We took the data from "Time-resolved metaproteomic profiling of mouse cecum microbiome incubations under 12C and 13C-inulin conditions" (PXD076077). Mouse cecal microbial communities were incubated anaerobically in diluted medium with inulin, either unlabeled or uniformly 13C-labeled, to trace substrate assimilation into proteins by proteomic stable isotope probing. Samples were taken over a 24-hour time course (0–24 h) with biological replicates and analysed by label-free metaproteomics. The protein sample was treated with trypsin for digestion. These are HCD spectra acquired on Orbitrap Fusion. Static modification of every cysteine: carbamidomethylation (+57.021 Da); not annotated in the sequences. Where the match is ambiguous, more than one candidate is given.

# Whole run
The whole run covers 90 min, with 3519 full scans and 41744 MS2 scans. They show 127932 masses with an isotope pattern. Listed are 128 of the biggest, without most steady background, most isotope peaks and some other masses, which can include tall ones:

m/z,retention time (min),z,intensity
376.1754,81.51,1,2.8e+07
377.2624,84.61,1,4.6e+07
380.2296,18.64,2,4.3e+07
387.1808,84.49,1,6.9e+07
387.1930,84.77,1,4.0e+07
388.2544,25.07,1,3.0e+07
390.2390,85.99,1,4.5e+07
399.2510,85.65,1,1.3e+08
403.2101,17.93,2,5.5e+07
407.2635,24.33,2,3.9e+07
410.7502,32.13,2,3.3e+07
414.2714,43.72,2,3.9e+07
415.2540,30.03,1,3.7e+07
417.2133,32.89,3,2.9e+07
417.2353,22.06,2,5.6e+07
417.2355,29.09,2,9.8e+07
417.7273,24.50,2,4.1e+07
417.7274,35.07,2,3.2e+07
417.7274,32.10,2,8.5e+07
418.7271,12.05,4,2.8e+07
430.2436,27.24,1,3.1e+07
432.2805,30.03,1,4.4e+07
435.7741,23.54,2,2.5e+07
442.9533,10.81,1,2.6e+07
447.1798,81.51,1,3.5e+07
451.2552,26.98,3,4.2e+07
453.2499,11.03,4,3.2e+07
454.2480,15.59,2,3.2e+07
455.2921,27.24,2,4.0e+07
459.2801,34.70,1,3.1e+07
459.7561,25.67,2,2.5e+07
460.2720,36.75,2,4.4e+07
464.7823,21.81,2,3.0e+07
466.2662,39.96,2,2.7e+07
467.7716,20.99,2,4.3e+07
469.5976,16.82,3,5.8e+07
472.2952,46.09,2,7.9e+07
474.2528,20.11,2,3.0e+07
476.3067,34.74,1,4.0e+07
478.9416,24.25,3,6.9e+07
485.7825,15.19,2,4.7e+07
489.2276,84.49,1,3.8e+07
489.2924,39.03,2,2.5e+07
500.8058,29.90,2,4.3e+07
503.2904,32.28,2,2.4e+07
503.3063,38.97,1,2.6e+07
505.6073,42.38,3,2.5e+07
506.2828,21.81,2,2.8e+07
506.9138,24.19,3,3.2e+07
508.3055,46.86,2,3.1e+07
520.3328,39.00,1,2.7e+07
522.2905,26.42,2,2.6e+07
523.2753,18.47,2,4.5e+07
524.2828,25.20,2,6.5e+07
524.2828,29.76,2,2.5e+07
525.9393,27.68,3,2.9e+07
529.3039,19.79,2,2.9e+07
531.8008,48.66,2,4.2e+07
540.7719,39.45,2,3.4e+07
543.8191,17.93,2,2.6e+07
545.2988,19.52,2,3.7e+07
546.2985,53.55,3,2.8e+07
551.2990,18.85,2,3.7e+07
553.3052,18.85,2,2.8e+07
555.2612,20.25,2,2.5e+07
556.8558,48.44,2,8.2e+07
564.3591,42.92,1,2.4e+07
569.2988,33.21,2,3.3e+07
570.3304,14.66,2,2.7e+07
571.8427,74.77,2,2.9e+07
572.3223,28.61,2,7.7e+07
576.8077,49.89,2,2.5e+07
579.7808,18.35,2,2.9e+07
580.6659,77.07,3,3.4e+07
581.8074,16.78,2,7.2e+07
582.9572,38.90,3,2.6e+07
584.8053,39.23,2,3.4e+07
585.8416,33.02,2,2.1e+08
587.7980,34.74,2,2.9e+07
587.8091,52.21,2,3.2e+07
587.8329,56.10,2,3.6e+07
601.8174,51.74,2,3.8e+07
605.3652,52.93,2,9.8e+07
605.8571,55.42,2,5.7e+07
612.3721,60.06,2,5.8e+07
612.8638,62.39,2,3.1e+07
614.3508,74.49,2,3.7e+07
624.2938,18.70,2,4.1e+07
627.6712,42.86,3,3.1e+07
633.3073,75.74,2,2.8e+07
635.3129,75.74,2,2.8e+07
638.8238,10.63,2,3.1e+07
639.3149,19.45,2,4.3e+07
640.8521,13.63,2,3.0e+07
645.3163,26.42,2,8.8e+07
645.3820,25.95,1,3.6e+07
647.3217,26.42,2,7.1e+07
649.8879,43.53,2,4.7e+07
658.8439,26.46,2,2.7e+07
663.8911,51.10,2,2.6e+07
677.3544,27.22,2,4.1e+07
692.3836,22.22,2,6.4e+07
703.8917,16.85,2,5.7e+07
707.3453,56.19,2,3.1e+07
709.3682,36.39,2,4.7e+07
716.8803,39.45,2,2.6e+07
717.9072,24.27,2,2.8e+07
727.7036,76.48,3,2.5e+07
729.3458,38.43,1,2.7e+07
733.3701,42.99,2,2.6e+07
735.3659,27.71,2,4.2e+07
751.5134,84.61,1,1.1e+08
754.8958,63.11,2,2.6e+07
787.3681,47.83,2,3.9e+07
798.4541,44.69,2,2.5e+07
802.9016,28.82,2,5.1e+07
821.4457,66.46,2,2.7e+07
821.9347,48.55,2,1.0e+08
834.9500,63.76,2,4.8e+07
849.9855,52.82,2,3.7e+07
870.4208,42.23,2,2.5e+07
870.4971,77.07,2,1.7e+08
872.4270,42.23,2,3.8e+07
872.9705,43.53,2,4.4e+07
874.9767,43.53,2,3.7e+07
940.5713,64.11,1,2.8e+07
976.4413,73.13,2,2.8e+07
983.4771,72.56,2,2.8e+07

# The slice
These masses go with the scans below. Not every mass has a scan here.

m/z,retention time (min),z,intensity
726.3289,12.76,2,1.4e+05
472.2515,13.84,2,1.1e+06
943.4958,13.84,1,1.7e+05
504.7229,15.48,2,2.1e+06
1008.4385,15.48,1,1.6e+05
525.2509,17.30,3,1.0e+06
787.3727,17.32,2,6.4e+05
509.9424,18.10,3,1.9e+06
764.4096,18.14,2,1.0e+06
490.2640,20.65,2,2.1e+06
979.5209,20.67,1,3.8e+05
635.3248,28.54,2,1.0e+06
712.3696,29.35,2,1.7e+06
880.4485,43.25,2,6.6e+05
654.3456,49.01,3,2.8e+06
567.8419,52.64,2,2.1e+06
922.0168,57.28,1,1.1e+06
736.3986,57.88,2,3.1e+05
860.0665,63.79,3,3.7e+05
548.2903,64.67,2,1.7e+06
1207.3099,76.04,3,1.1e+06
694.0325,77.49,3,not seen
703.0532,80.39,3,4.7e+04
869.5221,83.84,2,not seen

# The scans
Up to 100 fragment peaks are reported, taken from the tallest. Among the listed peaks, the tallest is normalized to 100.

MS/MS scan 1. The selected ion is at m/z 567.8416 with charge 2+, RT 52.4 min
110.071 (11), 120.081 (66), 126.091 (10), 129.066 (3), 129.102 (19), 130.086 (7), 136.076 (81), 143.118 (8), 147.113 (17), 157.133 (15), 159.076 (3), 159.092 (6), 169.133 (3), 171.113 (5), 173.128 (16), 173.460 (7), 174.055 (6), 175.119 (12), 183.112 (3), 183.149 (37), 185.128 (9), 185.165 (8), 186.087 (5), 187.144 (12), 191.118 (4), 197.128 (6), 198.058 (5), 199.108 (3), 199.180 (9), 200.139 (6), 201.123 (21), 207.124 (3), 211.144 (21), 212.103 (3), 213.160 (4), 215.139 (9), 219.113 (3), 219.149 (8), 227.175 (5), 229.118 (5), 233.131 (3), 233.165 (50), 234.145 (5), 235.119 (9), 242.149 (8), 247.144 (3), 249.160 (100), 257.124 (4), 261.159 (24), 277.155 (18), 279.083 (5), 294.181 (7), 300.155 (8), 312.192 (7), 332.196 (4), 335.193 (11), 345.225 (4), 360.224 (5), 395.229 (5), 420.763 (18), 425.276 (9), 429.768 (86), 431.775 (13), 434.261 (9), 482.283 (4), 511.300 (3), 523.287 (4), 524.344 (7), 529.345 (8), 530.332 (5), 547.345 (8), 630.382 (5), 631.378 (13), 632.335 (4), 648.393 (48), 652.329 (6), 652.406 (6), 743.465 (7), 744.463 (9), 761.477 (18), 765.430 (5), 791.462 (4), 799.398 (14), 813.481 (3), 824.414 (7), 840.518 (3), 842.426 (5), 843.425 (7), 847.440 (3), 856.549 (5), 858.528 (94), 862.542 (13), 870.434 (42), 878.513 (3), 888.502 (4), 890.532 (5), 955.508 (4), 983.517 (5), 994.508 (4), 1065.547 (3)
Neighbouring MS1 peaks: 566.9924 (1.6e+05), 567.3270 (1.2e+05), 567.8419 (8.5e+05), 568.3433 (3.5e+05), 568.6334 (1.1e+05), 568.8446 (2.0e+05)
Fragment matches: y1-H2O (129.102), y1-NH3 (130.086), imm. Y (136.076), y1 (147.113), VT-CO internal (173.128), VT-H2O internal (183.112), PL-CO internal (183.149), LV-CO internal (185.165), LT-CO internal (187.144), VT internal (201.123), PL internal (211.144), LV internal (213.160), LT internal (215.139), y2 (234.145), a2 (249.160), b2 (277.155), PLT-H2O internal (294.181), PLT internal (312.192), y3 (335.193), y8-H2O²⁺ (420.763), PLTL internal (425.276), y8²⁺ (429.768), y4 (434.261), y9²⁺ (511.300), PLTLV internal (524.344), y5 (547.345), y6-H2O (630.382), y6 (648.393), y7-H2O (743.465), y7 (761.477), y8-H2O (840.518), y8 (858.528)
Putative peptide: LYPLTLVTSK (firm, 99%)
Apparently also in the isolation window: VPTPTGSTTILTAVVNK (3+, m/z 566.99): b2 (197.128), y3 (360.224), b4 (395.229), y5 (530.332), y6 (631.378), y7 (744.463), b9 (842.426), b10 (955.508)

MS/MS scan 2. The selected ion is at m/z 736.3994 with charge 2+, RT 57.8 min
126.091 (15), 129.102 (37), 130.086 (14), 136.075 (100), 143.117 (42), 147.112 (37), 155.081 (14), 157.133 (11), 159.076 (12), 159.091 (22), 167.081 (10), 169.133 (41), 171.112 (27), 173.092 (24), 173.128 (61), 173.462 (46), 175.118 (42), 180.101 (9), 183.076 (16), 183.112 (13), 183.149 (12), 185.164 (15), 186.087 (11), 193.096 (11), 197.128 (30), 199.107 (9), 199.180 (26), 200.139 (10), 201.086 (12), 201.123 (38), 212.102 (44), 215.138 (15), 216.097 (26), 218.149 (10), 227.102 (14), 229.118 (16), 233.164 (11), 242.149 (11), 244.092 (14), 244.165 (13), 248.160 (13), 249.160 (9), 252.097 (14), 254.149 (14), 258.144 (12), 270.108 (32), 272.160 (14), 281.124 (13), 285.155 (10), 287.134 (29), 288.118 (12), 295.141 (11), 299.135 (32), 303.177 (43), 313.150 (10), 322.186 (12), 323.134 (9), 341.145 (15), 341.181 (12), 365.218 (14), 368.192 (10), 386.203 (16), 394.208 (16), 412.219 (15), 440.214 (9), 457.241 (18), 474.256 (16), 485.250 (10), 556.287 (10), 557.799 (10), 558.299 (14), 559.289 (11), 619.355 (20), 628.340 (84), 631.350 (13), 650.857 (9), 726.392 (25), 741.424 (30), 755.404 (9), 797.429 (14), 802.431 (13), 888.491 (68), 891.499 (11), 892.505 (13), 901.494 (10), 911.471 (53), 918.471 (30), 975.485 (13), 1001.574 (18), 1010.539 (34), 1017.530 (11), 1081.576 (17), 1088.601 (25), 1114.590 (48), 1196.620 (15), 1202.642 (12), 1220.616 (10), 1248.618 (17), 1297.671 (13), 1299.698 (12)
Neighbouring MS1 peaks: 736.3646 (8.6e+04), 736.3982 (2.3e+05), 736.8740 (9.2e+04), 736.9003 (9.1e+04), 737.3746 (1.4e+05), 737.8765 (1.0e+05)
Fragment matches: b2-H2O (155.081), b2 (173.092), y1 (175.118), a3 (242.149), y3 (303.177), y6 (628.340), y7 (741.424), y8 (888.491), y9 (1001.574), y10 (1088.601), y11 (1202.642), b13 (1297.671), y12 (1299.698)
Putative peptide: ATPNSLFIPLDGAR (firm, 99%)

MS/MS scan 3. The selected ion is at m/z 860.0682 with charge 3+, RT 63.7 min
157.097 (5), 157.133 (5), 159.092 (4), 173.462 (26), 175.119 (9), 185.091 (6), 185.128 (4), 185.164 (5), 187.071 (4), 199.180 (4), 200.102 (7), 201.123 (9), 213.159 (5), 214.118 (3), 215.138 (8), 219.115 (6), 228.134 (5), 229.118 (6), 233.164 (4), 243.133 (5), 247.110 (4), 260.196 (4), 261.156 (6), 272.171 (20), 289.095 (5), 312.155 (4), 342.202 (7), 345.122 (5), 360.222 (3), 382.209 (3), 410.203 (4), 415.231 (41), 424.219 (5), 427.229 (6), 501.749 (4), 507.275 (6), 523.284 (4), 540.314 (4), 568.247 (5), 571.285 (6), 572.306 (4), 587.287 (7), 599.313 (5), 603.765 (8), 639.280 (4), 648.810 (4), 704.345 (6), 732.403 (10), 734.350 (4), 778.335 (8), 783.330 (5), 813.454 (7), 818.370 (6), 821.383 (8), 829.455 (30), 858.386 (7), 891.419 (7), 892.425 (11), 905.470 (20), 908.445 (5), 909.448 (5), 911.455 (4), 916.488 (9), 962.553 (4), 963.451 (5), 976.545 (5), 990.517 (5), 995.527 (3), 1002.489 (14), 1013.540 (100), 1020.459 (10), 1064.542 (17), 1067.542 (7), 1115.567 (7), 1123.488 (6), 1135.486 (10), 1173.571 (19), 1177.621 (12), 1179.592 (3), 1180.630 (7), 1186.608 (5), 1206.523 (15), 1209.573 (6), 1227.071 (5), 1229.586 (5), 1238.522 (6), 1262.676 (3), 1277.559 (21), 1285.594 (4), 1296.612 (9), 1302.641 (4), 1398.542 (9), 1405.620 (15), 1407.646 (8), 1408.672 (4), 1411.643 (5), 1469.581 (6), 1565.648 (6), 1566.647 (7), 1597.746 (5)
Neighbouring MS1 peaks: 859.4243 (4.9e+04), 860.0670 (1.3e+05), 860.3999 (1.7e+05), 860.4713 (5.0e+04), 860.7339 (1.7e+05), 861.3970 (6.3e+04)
Fragment matches: PS-CO internal (157.097), y1 (175.119), PS internal (185.091), DA internal (187.071), AQ internal (200.102), LE-CO internal (215.138), LE internal (243.133), y2 (272.171), QC internal (289.095), CPS internal (345.122), y7²⁺ (415.231), y9²⁺ (507.275), b9²⁺ (568.247), y10²⁺ (587.287), b10²⁺ (603.765), b11²⁺ (639.280), y6 (732.403), b6 (778.335), b13²⁺ (783.330), y7 (829.455), b7 (891.419), y16-NH3²⁺ (892.425), y8 (916.488), y9-H2O (995.527), y9 (1013.540), b8 (1020.459), b9 (1135.486), y10 (1173.571), b10 (1206.523), b11 (1277.559), b12 (1405.620), b13 (1565.648), b13 isotope (1566.647)
Putative peptide: GIFCHYLEDAAQCPSPPSYIPR (firm, 99%)

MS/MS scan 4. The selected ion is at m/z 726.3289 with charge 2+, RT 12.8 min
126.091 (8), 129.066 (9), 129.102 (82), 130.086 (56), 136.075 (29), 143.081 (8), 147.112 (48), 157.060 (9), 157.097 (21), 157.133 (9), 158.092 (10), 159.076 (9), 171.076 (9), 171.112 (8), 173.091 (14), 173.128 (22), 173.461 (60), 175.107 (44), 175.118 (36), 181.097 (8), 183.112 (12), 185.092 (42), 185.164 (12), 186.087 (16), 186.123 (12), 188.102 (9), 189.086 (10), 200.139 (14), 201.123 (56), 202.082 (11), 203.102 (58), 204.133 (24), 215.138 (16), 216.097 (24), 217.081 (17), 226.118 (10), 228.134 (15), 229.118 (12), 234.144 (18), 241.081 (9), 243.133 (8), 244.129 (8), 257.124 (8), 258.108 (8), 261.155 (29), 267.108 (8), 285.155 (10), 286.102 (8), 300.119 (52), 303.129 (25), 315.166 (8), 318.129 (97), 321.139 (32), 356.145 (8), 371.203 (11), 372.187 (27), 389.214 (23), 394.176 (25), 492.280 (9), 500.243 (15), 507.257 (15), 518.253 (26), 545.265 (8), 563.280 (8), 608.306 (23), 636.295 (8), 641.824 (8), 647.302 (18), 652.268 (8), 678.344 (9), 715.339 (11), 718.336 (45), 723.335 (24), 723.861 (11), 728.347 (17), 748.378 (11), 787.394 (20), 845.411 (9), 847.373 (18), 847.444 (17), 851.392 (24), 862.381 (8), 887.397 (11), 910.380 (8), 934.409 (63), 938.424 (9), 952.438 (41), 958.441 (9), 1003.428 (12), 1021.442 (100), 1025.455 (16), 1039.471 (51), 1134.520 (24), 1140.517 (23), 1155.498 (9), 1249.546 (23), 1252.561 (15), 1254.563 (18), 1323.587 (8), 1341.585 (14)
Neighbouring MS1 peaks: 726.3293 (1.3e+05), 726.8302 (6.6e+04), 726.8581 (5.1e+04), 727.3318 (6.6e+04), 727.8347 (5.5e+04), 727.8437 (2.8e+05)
Fragment matches: y1-H2O (129.102), y1-NH3 (130.086), y1 (147.112), a2 (175.107), b2-H2O (185.092), b2 (203.102), y2-NH3 (244.129), y2 (261.155), b3-H2O (300.119), b3 (318.129), y3-H2O (371.203), y3-NH3 (372.187), y3 (389.214), y4-H2O (500.243), b5 (518.253), y5 (647.302), y6 (718.336), y7 (847.373), b9 (934.409), y9-H2O (1003.428), y9 (1021.442), y10 (1134.520), y11 (1249.546)
Putative peptide: TTDLSSEAEEQNK (firm, 99%)

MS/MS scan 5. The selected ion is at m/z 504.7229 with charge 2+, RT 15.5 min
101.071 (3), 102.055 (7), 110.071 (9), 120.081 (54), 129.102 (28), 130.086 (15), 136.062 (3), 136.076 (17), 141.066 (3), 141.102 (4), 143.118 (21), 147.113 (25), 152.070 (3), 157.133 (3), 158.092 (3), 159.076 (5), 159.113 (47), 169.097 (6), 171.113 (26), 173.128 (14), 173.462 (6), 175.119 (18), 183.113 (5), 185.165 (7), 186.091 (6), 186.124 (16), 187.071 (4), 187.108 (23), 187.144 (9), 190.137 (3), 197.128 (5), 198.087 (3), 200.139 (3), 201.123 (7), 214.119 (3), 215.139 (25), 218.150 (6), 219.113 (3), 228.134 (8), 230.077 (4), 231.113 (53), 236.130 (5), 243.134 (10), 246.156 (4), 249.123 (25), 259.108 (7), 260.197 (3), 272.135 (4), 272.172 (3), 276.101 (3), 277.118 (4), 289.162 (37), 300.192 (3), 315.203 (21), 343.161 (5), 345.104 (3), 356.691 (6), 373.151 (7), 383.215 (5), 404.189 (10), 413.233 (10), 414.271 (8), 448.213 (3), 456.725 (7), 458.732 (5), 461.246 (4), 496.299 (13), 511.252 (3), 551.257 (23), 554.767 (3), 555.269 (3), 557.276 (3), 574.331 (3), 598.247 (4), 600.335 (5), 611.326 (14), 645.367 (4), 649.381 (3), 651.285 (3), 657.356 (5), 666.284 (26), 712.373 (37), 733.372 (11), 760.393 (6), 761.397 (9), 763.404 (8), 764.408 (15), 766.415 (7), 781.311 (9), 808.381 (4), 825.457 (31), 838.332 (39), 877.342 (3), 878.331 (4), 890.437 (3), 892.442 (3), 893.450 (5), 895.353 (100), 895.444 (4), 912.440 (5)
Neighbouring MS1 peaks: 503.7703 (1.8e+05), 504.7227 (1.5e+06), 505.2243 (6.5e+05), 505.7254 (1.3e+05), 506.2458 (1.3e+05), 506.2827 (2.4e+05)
Fragment matches: imm. F (120.081), a2 (143.118), y1-NH3 (158.092), b2 (171.113), y1 (175.119), a3 (200.139), b3 (228.134), GGD internal (230.077), y2-NH3 (272.135), y2 (289.162), b4 (343.161), GGDD internal (345.104), y3 (404.189), y4 (551.257), y5 (666.284), y6 (781.311), y7 (838.332), y8-H2O (877.342), y8-NH3 (878.331), y8 (895.353)
Putative peptide: LGGDDFDNR (firm, 99%)

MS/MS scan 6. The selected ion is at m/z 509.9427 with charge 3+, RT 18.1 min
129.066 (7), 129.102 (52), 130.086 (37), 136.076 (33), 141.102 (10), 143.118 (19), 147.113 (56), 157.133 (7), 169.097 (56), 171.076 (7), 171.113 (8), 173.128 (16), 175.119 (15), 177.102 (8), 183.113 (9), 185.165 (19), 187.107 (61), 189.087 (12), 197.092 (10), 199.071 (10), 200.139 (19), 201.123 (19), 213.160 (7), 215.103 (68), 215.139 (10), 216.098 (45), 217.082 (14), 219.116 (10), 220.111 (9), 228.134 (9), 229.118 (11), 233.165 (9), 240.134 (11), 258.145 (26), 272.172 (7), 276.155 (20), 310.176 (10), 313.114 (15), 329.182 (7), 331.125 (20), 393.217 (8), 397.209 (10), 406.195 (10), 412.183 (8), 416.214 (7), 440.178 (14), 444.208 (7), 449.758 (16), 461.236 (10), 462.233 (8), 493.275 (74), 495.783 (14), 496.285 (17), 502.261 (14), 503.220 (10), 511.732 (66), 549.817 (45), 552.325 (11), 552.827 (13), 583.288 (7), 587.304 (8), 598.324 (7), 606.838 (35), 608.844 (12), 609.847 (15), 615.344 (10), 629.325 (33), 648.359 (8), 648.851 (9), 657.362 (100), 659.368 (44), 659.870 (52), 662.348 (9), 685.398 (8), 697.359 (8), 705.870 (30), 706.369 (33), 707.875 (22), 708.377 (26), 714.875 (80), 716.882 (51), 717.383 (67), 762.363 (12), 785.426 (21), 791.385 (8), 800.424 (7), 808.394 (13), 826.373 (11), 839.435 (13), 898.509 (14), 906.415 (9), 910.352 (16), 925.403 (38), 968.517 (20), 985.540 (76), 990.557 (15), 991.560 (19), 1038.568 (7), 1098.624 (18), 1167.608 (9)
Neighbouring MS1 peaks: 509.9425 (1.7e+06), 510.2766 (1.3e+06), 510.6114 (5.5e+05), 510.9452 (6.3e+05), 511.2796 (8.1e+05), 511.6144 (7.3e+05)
Fragment matches: AG internal (129.066), y1-H2O (129.102), y1-NH3 (130.086), PA-CO internal (141.102), y1 (147.113), PA internal (169.097), IS-CO internal (173.128), IS-H2O internal (183.113), a2 (187.107), DT-CO internal (189.087), b2-H2O (197.092), DT-H2O internal (199.071), NI-CO internal (200.139), IS internal (201.123), b2 (215.103), TN internal (216.098), DT internal (217.082), NI internal (228.134), y2-H2O (258.145), y2 (276.155), DTN-H2O internal (313.114), TNI internal (329.182), DTN internal (331.125), y7²⁺ (393.217), b4-H2O (412.183), TNIS internal (416.214), y4-NH3 (444.208), y8²⁺ (449.758), y4 (461.236), y9²⁺ (493.275), y10²⁺ (549.817), y11-NH3²⁺ (598.324), y11²⁺ (606.838), y6 (629.325), y12-H2O²⁺ (648.359), y12-NH3²⁺ (648.851), y12²⁺ (657.362), y13-H2O²⁺ (705.870), y13-NH3²⁺ (706.369), y13²⁺ (714.875), y7 (785.426), y8 (898.509), y9-NH3 (968.517), y9 (985.540), y10 (1098.624)
Putative peptide: VDTNISIRPAGQEK (firm, 99%)

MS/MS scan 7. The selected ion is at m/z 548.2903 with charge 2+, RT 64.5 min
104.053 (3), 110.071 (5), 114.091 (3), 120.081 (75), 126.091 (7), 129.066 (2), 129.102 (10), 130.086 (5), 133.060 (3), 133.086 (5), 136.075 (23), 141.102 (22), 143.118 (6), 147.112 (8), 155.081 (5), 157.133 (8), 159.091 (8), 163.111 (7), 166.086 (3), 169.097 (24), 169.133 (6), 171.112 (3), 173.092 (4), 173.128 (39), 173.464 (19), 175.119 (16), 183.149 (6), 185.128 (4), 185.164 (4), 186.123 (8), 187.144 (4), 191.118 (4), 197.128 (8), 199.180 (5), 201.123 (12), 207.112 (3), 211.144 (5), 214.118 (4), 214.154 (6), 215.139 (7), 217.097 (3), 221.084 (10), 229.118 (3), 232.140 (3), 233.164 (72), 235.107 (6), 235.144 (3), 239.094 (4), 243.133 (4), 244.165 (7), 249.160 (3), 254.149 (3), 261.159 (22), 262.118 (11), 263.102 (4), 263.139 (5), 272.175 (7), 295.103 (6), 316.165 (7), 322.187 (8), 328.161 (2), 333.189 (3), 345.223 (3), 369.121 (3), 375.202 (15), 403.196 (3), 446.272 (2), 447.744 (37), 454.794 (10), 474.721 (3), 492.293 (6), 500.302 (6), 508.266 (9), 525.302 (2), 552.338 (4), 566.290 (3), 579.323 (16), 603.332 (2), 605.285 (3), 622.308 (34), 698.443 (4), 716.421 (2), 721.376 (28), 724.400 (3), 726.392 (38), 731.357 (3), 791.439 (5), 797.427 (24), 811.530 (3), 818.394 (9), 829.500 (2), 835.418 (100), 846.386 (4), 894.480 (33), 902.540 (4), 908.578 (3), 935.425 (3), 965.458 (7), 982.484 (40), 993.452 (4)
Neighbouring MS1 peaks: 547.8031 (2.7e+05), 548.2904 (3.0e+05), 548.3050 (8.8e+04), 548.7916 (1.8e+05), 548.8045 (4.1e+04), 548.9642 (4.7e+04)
Fragment matches: imm. F (120.081), imm. W (159.091), y1 (175.119), NV-CO internal (186.123), NV internal (214.118), a2 (233.164), b2 (261.159), FN internal (262.118), y2 (322.187), NVN internal (328.161), b3 (375.202), y3 (508.266), y4-NH3 (605.285), y4 (622.308), y5 (721.376), y6-NH3 (818.394), y6 (835.418), y7-NH3 (965.458), y7 (982.484)
Putative peptide: IFNVNWFR (firm, 99%)

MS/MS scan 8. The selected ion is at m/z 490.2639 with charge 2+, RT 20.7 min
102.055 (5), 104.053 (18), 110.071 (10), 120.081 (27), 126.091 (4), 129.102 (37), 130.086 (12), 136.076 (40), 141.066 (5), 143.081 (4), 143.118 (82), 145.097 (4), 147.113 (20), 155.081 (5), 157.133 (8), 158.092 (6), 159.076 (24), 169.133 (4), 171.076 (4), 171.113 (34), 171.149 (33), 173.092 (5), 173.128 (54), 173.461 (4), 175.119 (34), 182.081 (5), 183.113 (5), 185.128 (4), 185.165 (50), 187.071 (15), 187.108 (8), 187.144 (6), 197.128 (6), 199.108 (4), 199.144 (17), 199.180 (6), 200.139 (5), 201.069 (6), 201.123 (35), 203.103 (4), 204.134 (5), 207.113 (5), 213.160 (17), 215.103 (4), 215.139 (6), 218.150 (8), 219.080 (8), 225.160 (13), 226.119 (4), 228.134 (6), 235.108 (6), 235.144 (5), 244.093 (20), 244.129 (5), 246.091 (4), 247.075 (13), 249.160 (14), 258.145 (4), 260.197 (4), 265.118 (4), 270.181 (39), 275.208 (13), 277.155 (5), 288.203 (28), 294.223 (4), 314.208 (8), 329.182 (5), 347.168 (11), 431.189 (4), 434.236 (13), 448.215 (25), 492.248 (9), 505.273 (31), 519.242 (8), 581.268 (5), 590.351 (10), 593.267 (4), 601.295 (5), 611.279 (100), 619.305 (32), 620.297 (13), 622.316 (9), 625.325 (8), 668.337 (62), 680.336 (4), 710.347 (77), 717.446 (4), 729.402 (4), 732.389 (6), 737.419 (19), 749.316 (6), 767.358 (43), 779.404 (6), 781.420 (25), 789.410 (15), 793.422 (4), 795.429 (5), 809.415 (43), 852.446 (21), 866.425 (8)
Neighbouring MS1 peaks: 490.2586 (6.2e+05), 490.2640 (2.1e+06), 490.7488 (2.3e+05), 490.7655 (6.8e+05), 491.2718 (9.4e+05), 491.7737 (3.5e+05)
Fragment matches: imm. Y (136.076), a2 (143.118), y1-NH3 (158.092), b2 (171.113), y1 (175.119), b3 (270.181), y3 (347.168), y4-NH3 (431.189), y4 (448.215), y5-H2O (593.267), y5 (611.279), y6 (710.347), y7 (809.415)
Putative peptide: GIVVYTGDR (good, 95%)

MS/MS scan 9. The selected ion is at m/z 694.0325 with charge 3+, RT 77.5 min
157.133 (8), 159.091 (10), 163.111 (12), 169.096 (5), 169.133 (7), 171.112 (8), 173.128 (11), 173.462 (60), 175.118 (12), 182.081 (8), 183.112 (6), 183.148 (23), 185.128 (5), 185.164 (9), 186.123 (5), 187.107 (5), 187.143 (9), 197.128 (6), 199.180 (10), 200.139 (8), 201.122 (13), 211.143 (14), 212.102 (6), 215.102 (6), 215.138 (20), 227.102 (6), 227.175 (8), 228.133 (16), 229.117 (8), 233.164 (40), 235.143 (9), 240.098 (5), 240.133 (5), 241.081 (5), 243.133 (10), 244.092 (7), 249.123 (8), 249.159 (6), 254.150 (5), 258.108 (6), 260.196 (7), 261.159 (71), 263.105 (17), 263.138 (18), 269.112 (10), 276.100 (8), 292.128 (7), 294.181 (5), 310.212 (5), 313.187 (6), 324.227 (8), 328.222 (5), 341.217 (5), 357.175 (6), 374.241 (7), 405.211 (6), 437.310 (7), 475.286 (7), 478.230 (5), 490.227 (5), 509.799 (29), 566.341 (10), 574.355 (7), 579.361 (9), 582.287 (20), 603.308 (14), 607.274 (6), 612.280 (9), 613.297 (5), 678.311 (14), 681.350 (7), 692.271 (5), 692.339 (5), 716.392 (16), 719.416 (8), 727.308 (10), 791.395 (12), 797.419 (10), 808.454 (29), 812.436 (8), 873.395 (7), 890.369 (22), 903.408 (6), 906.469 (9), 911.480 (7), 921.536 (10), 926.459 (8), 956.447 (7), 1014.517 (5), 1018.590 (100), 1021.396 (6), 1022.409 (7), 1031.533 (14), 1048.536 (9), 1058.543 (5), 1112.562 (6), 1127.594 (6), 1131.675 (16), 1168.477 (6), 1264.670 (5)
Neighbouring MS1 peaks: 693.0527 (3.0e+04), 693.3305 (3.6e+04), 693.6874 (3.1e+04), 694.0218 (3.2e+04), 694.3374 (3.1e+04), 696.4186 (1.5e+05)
Fragment matches: a2 (187.143), b2-H2O (197.128), b2 (215.138), y2 (260.196), b3-H2O (310.212), b3 (328.222), y4 (475.286), y5 (574.355), y13²⁺ (681.350), y8 (906.469)
Putative peptide: TLLYQ[+0.9840]VPGGMLSNMVSQLK (fair, 65%)

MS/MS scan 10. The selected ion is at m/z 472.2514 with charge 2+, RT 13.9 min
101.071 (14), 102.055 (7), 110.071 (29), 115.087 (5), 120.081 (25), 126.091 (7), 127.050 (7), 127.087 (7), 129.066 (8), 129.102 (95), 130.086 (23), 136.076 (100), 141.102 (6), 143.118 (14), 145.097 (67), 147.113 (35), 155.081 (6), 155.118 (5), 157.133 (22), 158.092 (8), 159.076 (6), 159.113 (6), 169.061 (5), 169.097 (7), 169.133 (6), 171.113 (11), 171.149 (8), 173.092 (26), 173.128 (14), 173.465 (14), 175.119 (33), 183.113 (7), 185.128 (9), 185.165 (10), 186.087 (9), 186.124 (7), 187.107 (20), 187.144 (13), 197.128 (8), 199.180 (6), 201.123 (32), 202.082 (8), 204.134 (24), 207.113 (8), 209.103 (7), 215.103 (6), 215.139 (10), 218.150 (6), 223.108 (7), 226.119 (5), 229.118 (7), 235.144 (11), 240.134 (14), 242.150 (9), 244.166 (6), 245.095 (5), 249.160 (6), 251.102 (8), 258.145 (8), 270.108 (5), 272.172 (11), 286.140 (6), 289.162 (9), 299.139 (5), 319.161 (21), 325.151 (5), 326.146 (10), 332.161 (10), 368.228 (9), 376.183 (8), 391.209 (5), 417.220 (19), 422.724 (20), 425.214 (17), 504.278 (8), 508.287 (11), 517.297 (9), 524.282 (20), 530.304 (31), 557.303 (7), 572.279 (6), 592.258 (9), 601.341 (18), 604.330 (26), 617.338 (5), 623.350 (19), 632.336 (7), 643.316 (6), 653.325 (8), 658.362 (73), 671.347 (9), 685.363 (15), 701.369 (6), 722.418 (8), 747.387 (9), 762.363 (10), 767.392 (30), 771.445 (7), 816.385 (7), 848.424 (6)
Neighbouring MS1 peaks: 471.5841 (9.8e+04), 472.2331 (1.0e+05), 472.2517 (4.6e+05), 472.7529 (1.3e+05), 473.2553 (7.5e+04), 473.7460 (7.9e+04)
Fragment matches: imm. Q (101.071), y1-NH3 (158.092), y1 (175.119), a3 (258.145), b3 (286.140), y2 (289.162), b4-H2O (325.151), y3 (417.220), y4 (530.304), y5 (601.341), y6 (658.362), y7 (771.445)
Putative peptide: GDLGAIQNR (firm, 99%)

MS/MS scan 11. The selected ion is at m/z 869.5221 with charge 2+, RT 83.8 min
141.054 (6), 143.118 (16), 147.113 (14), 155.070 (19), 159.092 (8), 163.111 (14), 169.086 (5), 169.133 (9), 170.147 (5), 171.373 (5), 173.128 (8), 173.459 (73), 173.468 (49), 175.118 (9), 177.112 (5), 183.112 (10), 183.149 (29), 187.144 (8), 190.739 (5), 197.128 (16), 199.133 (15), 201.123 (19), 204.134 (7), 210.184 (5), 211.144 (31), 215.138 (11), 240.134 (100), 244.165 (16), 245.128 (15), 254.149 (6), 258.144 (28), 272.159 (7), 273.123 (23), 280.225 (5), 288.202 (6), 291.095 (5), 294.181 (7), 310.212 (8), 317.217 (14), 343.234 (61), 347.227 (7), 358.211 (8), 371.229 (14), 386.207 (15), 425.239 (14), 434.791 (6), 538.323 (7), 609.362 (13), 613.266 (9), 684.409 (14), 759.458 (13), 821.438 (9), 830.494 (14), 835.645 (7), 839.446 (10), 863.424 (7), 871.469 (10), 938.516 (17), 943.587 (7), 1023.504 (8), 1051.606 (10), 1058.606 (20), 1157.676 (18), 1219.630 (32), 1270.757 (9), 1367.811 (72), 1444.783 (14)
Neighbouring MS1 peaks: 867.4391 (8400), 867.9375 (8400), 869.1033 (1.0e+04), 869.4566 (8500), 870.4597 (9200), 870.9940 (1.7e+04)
Fragment matches: y1 (147.113), a2 (173.128), b2-H2O (183.112), b2 (201.123), y2 (204.134), b3-H2O (240.134), TGI-H2O internal (254.149), b3 (258.144), TGI internal (272.159), PIV internal (310.212), y3 (317.217), a4 (343.234), b4 (371.229), PIVD internal (425.239), PIVDL internal (538.323), PIVDLA internal (609.362), y13²⁺ (684.409), y7 (759.458), y8 (830.494), y9 (943.587), y10 (1058.606), y11 (1157.676), y12 (1270.757), y13 (1367.811)
Putative peptide: VTGIPIVDLATEVIIGK (firm, 99%)

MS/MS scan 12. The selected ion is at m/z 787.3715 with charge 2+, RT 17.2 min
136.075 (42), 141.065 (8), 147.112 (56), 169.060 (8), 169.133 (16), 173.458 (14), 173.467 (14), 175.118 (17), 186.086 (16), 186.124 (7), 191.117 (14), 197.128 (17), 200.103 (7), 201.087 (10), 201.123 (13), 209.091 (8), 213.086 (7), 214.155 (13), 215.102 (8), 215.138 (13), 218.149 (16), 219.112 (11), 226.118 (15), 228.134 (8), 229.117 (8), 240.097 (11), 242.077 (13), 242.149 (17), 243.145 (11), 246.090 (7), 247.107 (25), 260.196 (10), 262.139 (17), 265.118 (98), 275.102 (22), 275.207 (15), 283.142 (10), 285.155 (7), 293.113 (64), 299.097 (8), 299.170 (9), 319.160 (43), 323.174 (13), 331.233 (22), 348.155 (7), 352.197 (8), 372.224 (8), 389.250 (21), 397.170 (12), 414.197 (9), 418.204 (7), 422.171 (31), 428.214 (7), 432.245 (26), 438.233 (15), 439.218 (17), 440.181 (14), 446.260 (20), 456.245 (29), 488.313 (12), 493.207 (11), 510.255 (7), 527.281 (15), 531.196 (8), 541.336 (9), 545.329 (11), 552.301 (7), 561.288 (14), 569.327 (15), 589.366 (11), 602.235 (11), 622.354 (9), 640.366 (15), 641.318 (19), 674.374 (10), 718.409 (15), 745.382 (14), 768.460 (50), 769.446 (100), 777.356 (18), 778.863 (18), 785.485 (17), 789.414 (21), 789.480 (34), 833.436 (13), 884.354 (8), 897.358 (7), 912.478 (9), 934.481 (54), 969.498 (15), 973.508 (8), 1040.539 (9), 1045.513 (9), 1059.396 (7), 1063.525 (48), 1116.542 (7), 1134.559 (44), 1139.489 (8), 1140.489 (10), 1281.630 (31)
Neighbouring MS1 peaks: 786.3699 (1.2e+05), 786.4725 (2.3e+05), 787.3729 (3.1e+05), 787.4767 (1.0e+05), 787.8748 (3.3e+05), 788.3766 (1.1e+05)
Fragment matches: imm. Y (136.075), y1 (147.112), a2 (265.118), b2-H2O (275.102), y2 (275.207), b2 (293.113), FAE internal (348.155), y3-NH3 (372.224), y3 (389.250), b3-H2O (422.171), b3 (440.181), y4 (488.313), b4-H2O (493.207), y5 (589.366), y11²⁺ (641.318), y6 (718.409), parent-NH3²⁺ (778.863), y7 (833.436), y8 (934.481), y9-H2O (1045.513), y9 (1063.525), y10-H2O (1116.542), y10 (1134.559), y11 (1281.630)
Putative peptide: EYFAETDETVNKK (firm, 99%)

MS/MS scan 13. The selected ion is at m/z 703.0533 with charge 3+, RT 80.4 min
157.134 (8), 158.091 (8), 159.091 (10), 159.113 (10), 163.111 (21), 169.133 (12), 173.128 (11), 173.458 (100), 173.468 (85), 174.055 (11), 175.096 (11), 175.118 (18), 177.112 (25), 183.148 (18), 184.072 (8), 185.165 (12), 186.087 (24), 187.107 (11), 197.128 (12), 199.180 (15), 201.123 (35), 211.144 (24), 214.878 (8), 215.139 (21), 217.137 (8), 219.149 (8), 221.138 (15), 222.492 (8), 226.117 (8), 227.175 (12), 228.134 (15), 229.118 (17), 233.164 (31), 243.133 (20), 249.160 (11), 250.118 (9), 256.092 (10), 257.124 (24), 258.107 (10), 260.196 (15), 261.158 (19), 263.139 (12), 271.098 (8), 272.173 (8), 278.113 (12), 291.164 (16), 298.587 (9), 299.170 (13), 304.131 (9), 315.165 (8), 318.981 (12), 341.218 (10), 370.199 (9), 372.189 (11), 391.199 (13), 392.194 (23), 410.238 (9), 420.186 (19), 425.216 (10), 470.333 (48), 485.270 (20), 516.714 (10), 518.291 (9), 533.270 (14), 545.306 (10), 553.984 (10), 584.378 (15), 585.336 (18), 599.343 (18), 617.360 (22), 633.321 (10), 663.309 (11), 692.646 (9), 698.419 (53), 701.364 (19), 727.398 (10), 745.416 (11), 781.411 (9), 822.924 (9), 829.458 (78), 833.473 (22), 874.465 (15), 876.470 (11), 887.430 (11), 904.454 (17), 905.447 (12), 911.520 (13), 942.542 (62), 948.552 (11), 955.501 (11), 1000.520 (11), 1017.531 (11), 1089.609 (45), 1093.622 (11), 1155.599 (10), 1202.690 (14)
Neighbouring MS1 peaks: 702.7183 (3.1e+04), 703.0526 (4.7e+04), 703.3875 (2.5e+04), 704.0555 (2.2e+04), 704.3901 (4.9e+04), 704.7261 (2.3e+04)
Fragment matches: b3 (257.124), y2 (260.196), GQL internal (299.170), SVGQ internal (372.189), NYL internal (391.199), a4 (392.194), b4 (420.186), y4 (470.333), b5 (533.270), y9²⁺ (545.306), y5 (584.378), y6 (698.419), b7-H2O (701.364), y7 (829.458), b9-NH3 (887.430), b9 (904.454), y8 (942.542), b10 (1017.531), y9 (1089.609), y10 (1202.690)
Putative peptide: AANYLSVGQLFLMNNPLLK selected as M+1 (firm, 99%)

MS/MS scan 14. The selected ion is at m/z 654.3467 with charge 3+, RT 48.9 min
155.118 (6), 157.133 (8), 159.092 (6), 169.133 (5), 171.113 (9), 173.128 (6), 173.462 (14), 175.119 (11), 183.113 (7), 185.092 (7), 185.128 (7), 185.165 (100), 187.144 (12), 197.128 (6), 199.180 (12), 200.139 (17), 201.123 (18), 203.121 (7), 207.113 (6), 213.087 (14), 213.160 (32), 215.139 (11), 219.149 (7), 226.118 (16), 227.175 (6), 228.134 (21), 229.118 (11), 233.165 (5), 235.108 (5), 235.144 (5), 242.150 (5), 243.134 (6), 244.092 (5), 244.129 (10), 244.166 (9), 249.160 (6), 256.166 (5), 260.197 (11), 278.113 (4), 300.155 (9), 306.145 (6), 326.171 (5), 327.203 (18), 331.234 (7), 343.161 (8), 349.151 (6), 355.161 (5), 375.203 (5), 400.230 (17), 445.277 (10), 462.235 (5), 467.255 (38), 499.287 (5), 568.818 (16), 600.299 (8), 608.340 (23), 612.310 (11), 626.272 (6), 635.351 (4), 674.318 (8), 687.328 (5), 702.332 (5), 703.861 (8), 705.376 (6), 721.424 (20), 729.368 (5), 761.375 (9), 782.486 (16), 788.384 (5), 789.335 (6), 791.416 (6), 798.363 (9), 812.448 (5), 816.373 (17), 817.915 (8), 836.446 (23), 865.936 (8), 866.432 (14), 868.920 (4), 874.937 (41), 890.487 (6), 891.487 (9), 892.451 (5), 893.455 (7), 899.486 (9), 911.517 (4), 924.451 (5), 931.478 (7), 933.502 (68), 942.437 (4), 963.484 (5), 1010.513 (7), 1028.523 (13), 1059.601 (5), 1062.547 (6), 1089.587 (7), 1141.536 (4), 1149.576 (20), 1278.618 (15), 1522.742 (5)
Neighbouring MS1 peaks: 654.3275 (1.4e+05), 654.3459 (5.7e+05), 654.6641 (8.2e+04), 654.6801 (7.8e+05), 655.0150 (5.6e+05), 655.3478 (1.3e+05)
Fragment matches: AI-CO internal (157.133), PD-CO internal (185.092), AI internal (185.128), a2 (185.165), IN-CO internal (200.139), LD-CO internal (201.123), PD internal (213.087), b2 (213.160), IN internal (228.134), LD internal (229.118), DK internal (244.129), y2 (260.197), YN internal (278.113), PDI internal (326.171), b3 (327.203), y3 (331.234), NLD internal (343.161), YNA internal (349.151), y4 (445.277), IYNA internal (462.235), y8²⁺ (467.255), y5 (608.340), PDIYNA internal (674.318), y12²⁺ (703.861), y6 (721.424), y13²⁺ (761.375), b7 (812.448), y14²⁺ (817.915), y7 (836.446), y15-H2O²⁺ (865.936), y15-NH3²⁺ (866.432), y15²⁺ (874.937), b8 (899.486), y16²⁺ (931.478), y8 (933.502), b9-H2O (1010.513), b9 (1028.523), y9 (1062.547), y10 (1149.576), y11 (1278.618)
Putative peptide: VINLDKESEPDIYNAIK (firm, 99%)

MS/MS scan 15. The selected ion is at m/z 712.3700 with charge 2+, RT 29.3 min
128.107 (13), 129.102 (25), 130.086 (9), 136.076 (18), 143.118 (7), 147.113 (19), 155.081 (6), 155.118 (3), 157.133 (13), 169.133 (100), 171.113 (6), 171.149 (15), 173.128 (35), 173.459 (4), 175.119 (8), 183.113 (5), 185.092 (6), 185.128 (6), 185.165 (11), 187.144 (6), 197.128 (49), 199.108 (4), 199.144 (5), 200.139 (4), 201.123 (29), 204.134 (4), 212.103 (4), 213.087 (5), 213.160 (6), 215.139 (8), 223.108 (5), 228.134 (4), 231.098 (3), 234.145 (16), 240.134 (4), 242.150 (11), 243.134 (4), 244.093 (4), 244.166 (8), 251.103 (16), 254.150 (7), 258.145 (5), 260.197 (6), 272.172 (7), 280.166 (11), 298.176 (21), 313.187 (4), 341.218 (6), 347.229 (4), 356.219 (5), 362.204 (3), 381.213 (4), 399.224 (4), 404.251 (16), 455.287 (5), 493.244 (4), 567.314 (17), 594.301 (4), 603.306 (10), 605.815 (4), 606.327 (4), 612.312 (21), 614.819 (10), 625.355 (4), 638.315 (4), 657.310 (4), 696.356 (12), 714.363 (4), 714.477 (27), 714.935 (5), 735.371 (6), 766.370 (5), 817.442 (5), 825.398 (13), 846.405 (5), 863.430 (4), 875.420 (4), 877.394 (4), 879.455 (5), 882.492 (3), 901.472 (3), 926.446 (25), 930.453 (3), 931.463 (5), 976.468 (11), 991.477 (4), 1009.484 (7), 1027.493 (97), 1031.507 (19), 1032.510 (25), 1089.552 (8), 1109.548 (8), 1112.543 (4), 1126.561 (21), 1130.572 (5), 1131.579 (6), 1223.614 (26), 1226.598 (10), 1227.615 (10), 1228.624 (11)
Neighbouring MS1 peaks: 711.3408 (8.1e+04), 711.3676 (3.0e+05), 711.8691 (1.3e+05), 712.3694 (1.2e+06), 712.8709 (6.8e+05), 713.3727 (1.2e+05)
Fragment matches: y1-H2O (129.102), y1-NH3 (130.086), imm. Y (136.076), y1 (147.113), a2 (173.128), b2-H2O (183.113), b2 (201.123), y2 (234.145), GLS-H2O internal (240.134), GLS internal (258.145), b3-H2O (280.166), b3 (298.176), y3 (347.229), TPVT internal (399.224), y4 (404.251), y5 (567.314), y11-H2O²⁺ (603.306), y11²⁺ (612.312), PVTTEE internal (657.310), y6 (696.356), y7 (825.398), y8 (926.446), y9-H2O (1009.484), y9 (1027.493), y10 (1126.561), y11 (1223.614)
Putative peptide: VTPVTTEEYGLSK (firm, 99%)

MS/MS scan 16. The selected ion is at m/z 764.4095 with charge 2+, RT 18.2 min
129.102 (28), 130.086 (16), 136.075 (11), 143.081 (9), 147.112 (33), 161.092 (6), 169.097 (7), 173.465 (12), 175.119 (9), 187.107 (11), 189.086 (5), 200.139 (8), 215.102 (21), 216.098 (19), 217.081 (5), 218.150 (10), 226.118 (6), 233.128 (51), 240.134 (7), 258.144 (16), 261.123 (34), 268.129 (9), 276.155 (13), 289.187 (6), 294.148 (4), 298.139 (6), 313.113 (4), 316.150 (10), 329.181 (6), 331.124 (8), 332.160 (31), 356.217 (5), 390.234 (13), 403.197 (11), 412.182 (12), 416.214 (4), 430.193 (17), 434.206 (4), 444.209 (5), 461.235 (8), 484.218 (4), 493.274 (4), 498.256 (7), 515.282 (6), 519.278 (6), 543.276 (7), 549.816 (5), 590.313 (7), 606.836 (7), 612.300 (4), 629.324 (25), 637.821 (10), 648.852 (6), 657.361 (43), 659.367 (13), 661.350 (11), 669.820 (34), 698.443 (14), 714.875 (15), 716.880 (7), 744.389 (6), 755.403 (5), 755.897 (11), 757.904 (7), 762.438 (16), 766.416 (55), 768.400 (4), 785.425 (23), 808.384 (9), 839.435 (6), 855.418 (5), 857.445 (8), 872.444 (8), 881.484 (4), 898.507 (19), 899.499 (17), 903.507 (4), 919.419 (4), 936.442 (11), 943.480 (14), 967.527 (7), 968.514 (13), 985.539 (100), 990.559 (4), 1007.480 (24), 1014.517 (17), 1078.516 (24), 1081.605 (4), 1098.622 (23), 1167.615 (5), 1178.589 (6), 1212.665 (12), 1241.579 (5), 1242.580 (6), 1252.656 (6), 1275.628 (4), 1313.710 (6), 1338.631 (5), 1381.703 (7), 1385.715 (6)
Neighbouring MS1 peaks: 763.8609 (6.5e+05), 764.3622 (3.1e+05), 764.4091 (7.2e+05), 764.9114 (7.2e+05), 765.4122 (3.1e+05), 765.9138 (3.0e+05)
The same neutral mass as scan 6, in a different charge state and at about the same time. Recurring here: scan 6's y8, y9, y9²⁺, y10, y10²⁺, y11²⁺, y12²⁺ and y13²⁺.
Fragment matches: y1-H2O (129.102), y1-NH3 (130.086), y1 (147.112), PA internal (169.097), a2 (187.107), b2 (215.102), TN internal (216.098), DT internal (217.081), PAG internal (226.118), y2-H2O (258.144), y2 (276.155), b3-H2O (298.139), DTN-H2O internal (313.113), b3 (316.150), TNI internal (329.181), DTN internal (331.124), b4-H2O (412.182), TNIS internal (416.214), b4 (430.193), y4-NH3 (444.209), y4 (461.235), y9²⁺ (493.274), a5 (515.282), b5 (543.276), y10²⁺ (549.816), y11²⁺ (606.836), b6-H2O (612.300), y6 (629.324), y12-NH3²⁺ (648.852), y12²⁺ (657.361), y13²⁺ (714.875), parent-H2O²⁺ (755.403), parent-NH3²⁺ (755.897), y7-NH3 (768.400), y7 (785.425), b8-H2O (881.484), y8 (898.507), b8 (899.499), y9-H2O (967.527), y9-NH3 (968.514), y9 (985.539), y10-NH3 (1081.605), y10 (1098.622), y11 (1212.665), b12 (1252.656), y12 (1313.710), b13 (1381.703)
Putative peptide: VDTNISIRPAGQEK (firm, 99%)
Apparently also in the isolation window: STPYAAQM[+15.9949]AAETAAK (2+, m/z 763.86): b2 (189.086), y2 (218.150), y3 (289.187), y4 (390.234), y5 (519.278), y6 (590.313), y7 (661.350), y8 (808.384), y9 (936.442), y10 (1007.480), y11 (1078.516), y12 (1241.579), y13 (1338.631)

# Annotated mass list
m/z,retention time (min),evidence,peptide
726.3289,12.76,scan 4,TTDLSSEAEEQNK
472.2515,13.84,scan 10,GDLGAIQNR
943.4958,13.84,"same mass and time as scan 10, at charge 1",GDLGAIQNR
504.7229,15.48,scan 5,LGGDDFDNR
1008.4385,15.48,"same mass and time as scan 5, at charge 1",LGGDDFDNR
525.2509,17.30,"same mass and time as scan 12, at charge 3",EYFAETDETVNKK
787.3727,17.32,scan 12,EYFAETDETVNKK
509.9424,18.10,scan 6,VDTNISIRPAGQEK
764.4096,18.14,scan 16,VDTNISIRPAGQEK
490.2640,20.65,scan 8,GIVVYTGDR
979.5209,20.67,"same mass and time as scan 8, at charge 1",GIVVYTGDR
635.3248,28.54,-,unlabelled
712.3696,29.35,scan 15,VTPVTTEEYGLSK
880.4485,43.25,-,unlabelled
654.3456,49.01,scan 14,VINLDKESEPDIYNAIK
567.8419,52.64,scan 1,LYPLTLVTSK
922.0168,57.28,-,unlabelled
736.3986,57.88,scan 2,ATPNSLFIPLDGAR
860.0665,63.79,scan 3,GIFCHYLEDAAQCPSPPSYIPR
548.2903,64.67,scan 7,IFNVNWFR
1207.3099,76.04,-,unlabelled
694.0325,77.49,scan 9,TLLYQ[+0.9840]VPGGMLSNMVSQLK (uncertain)
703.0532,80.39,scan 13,AANYLSVGQLFLMNNPLLK selected as M+1
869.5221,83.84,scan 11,VTGIPIVDLATEVIIGK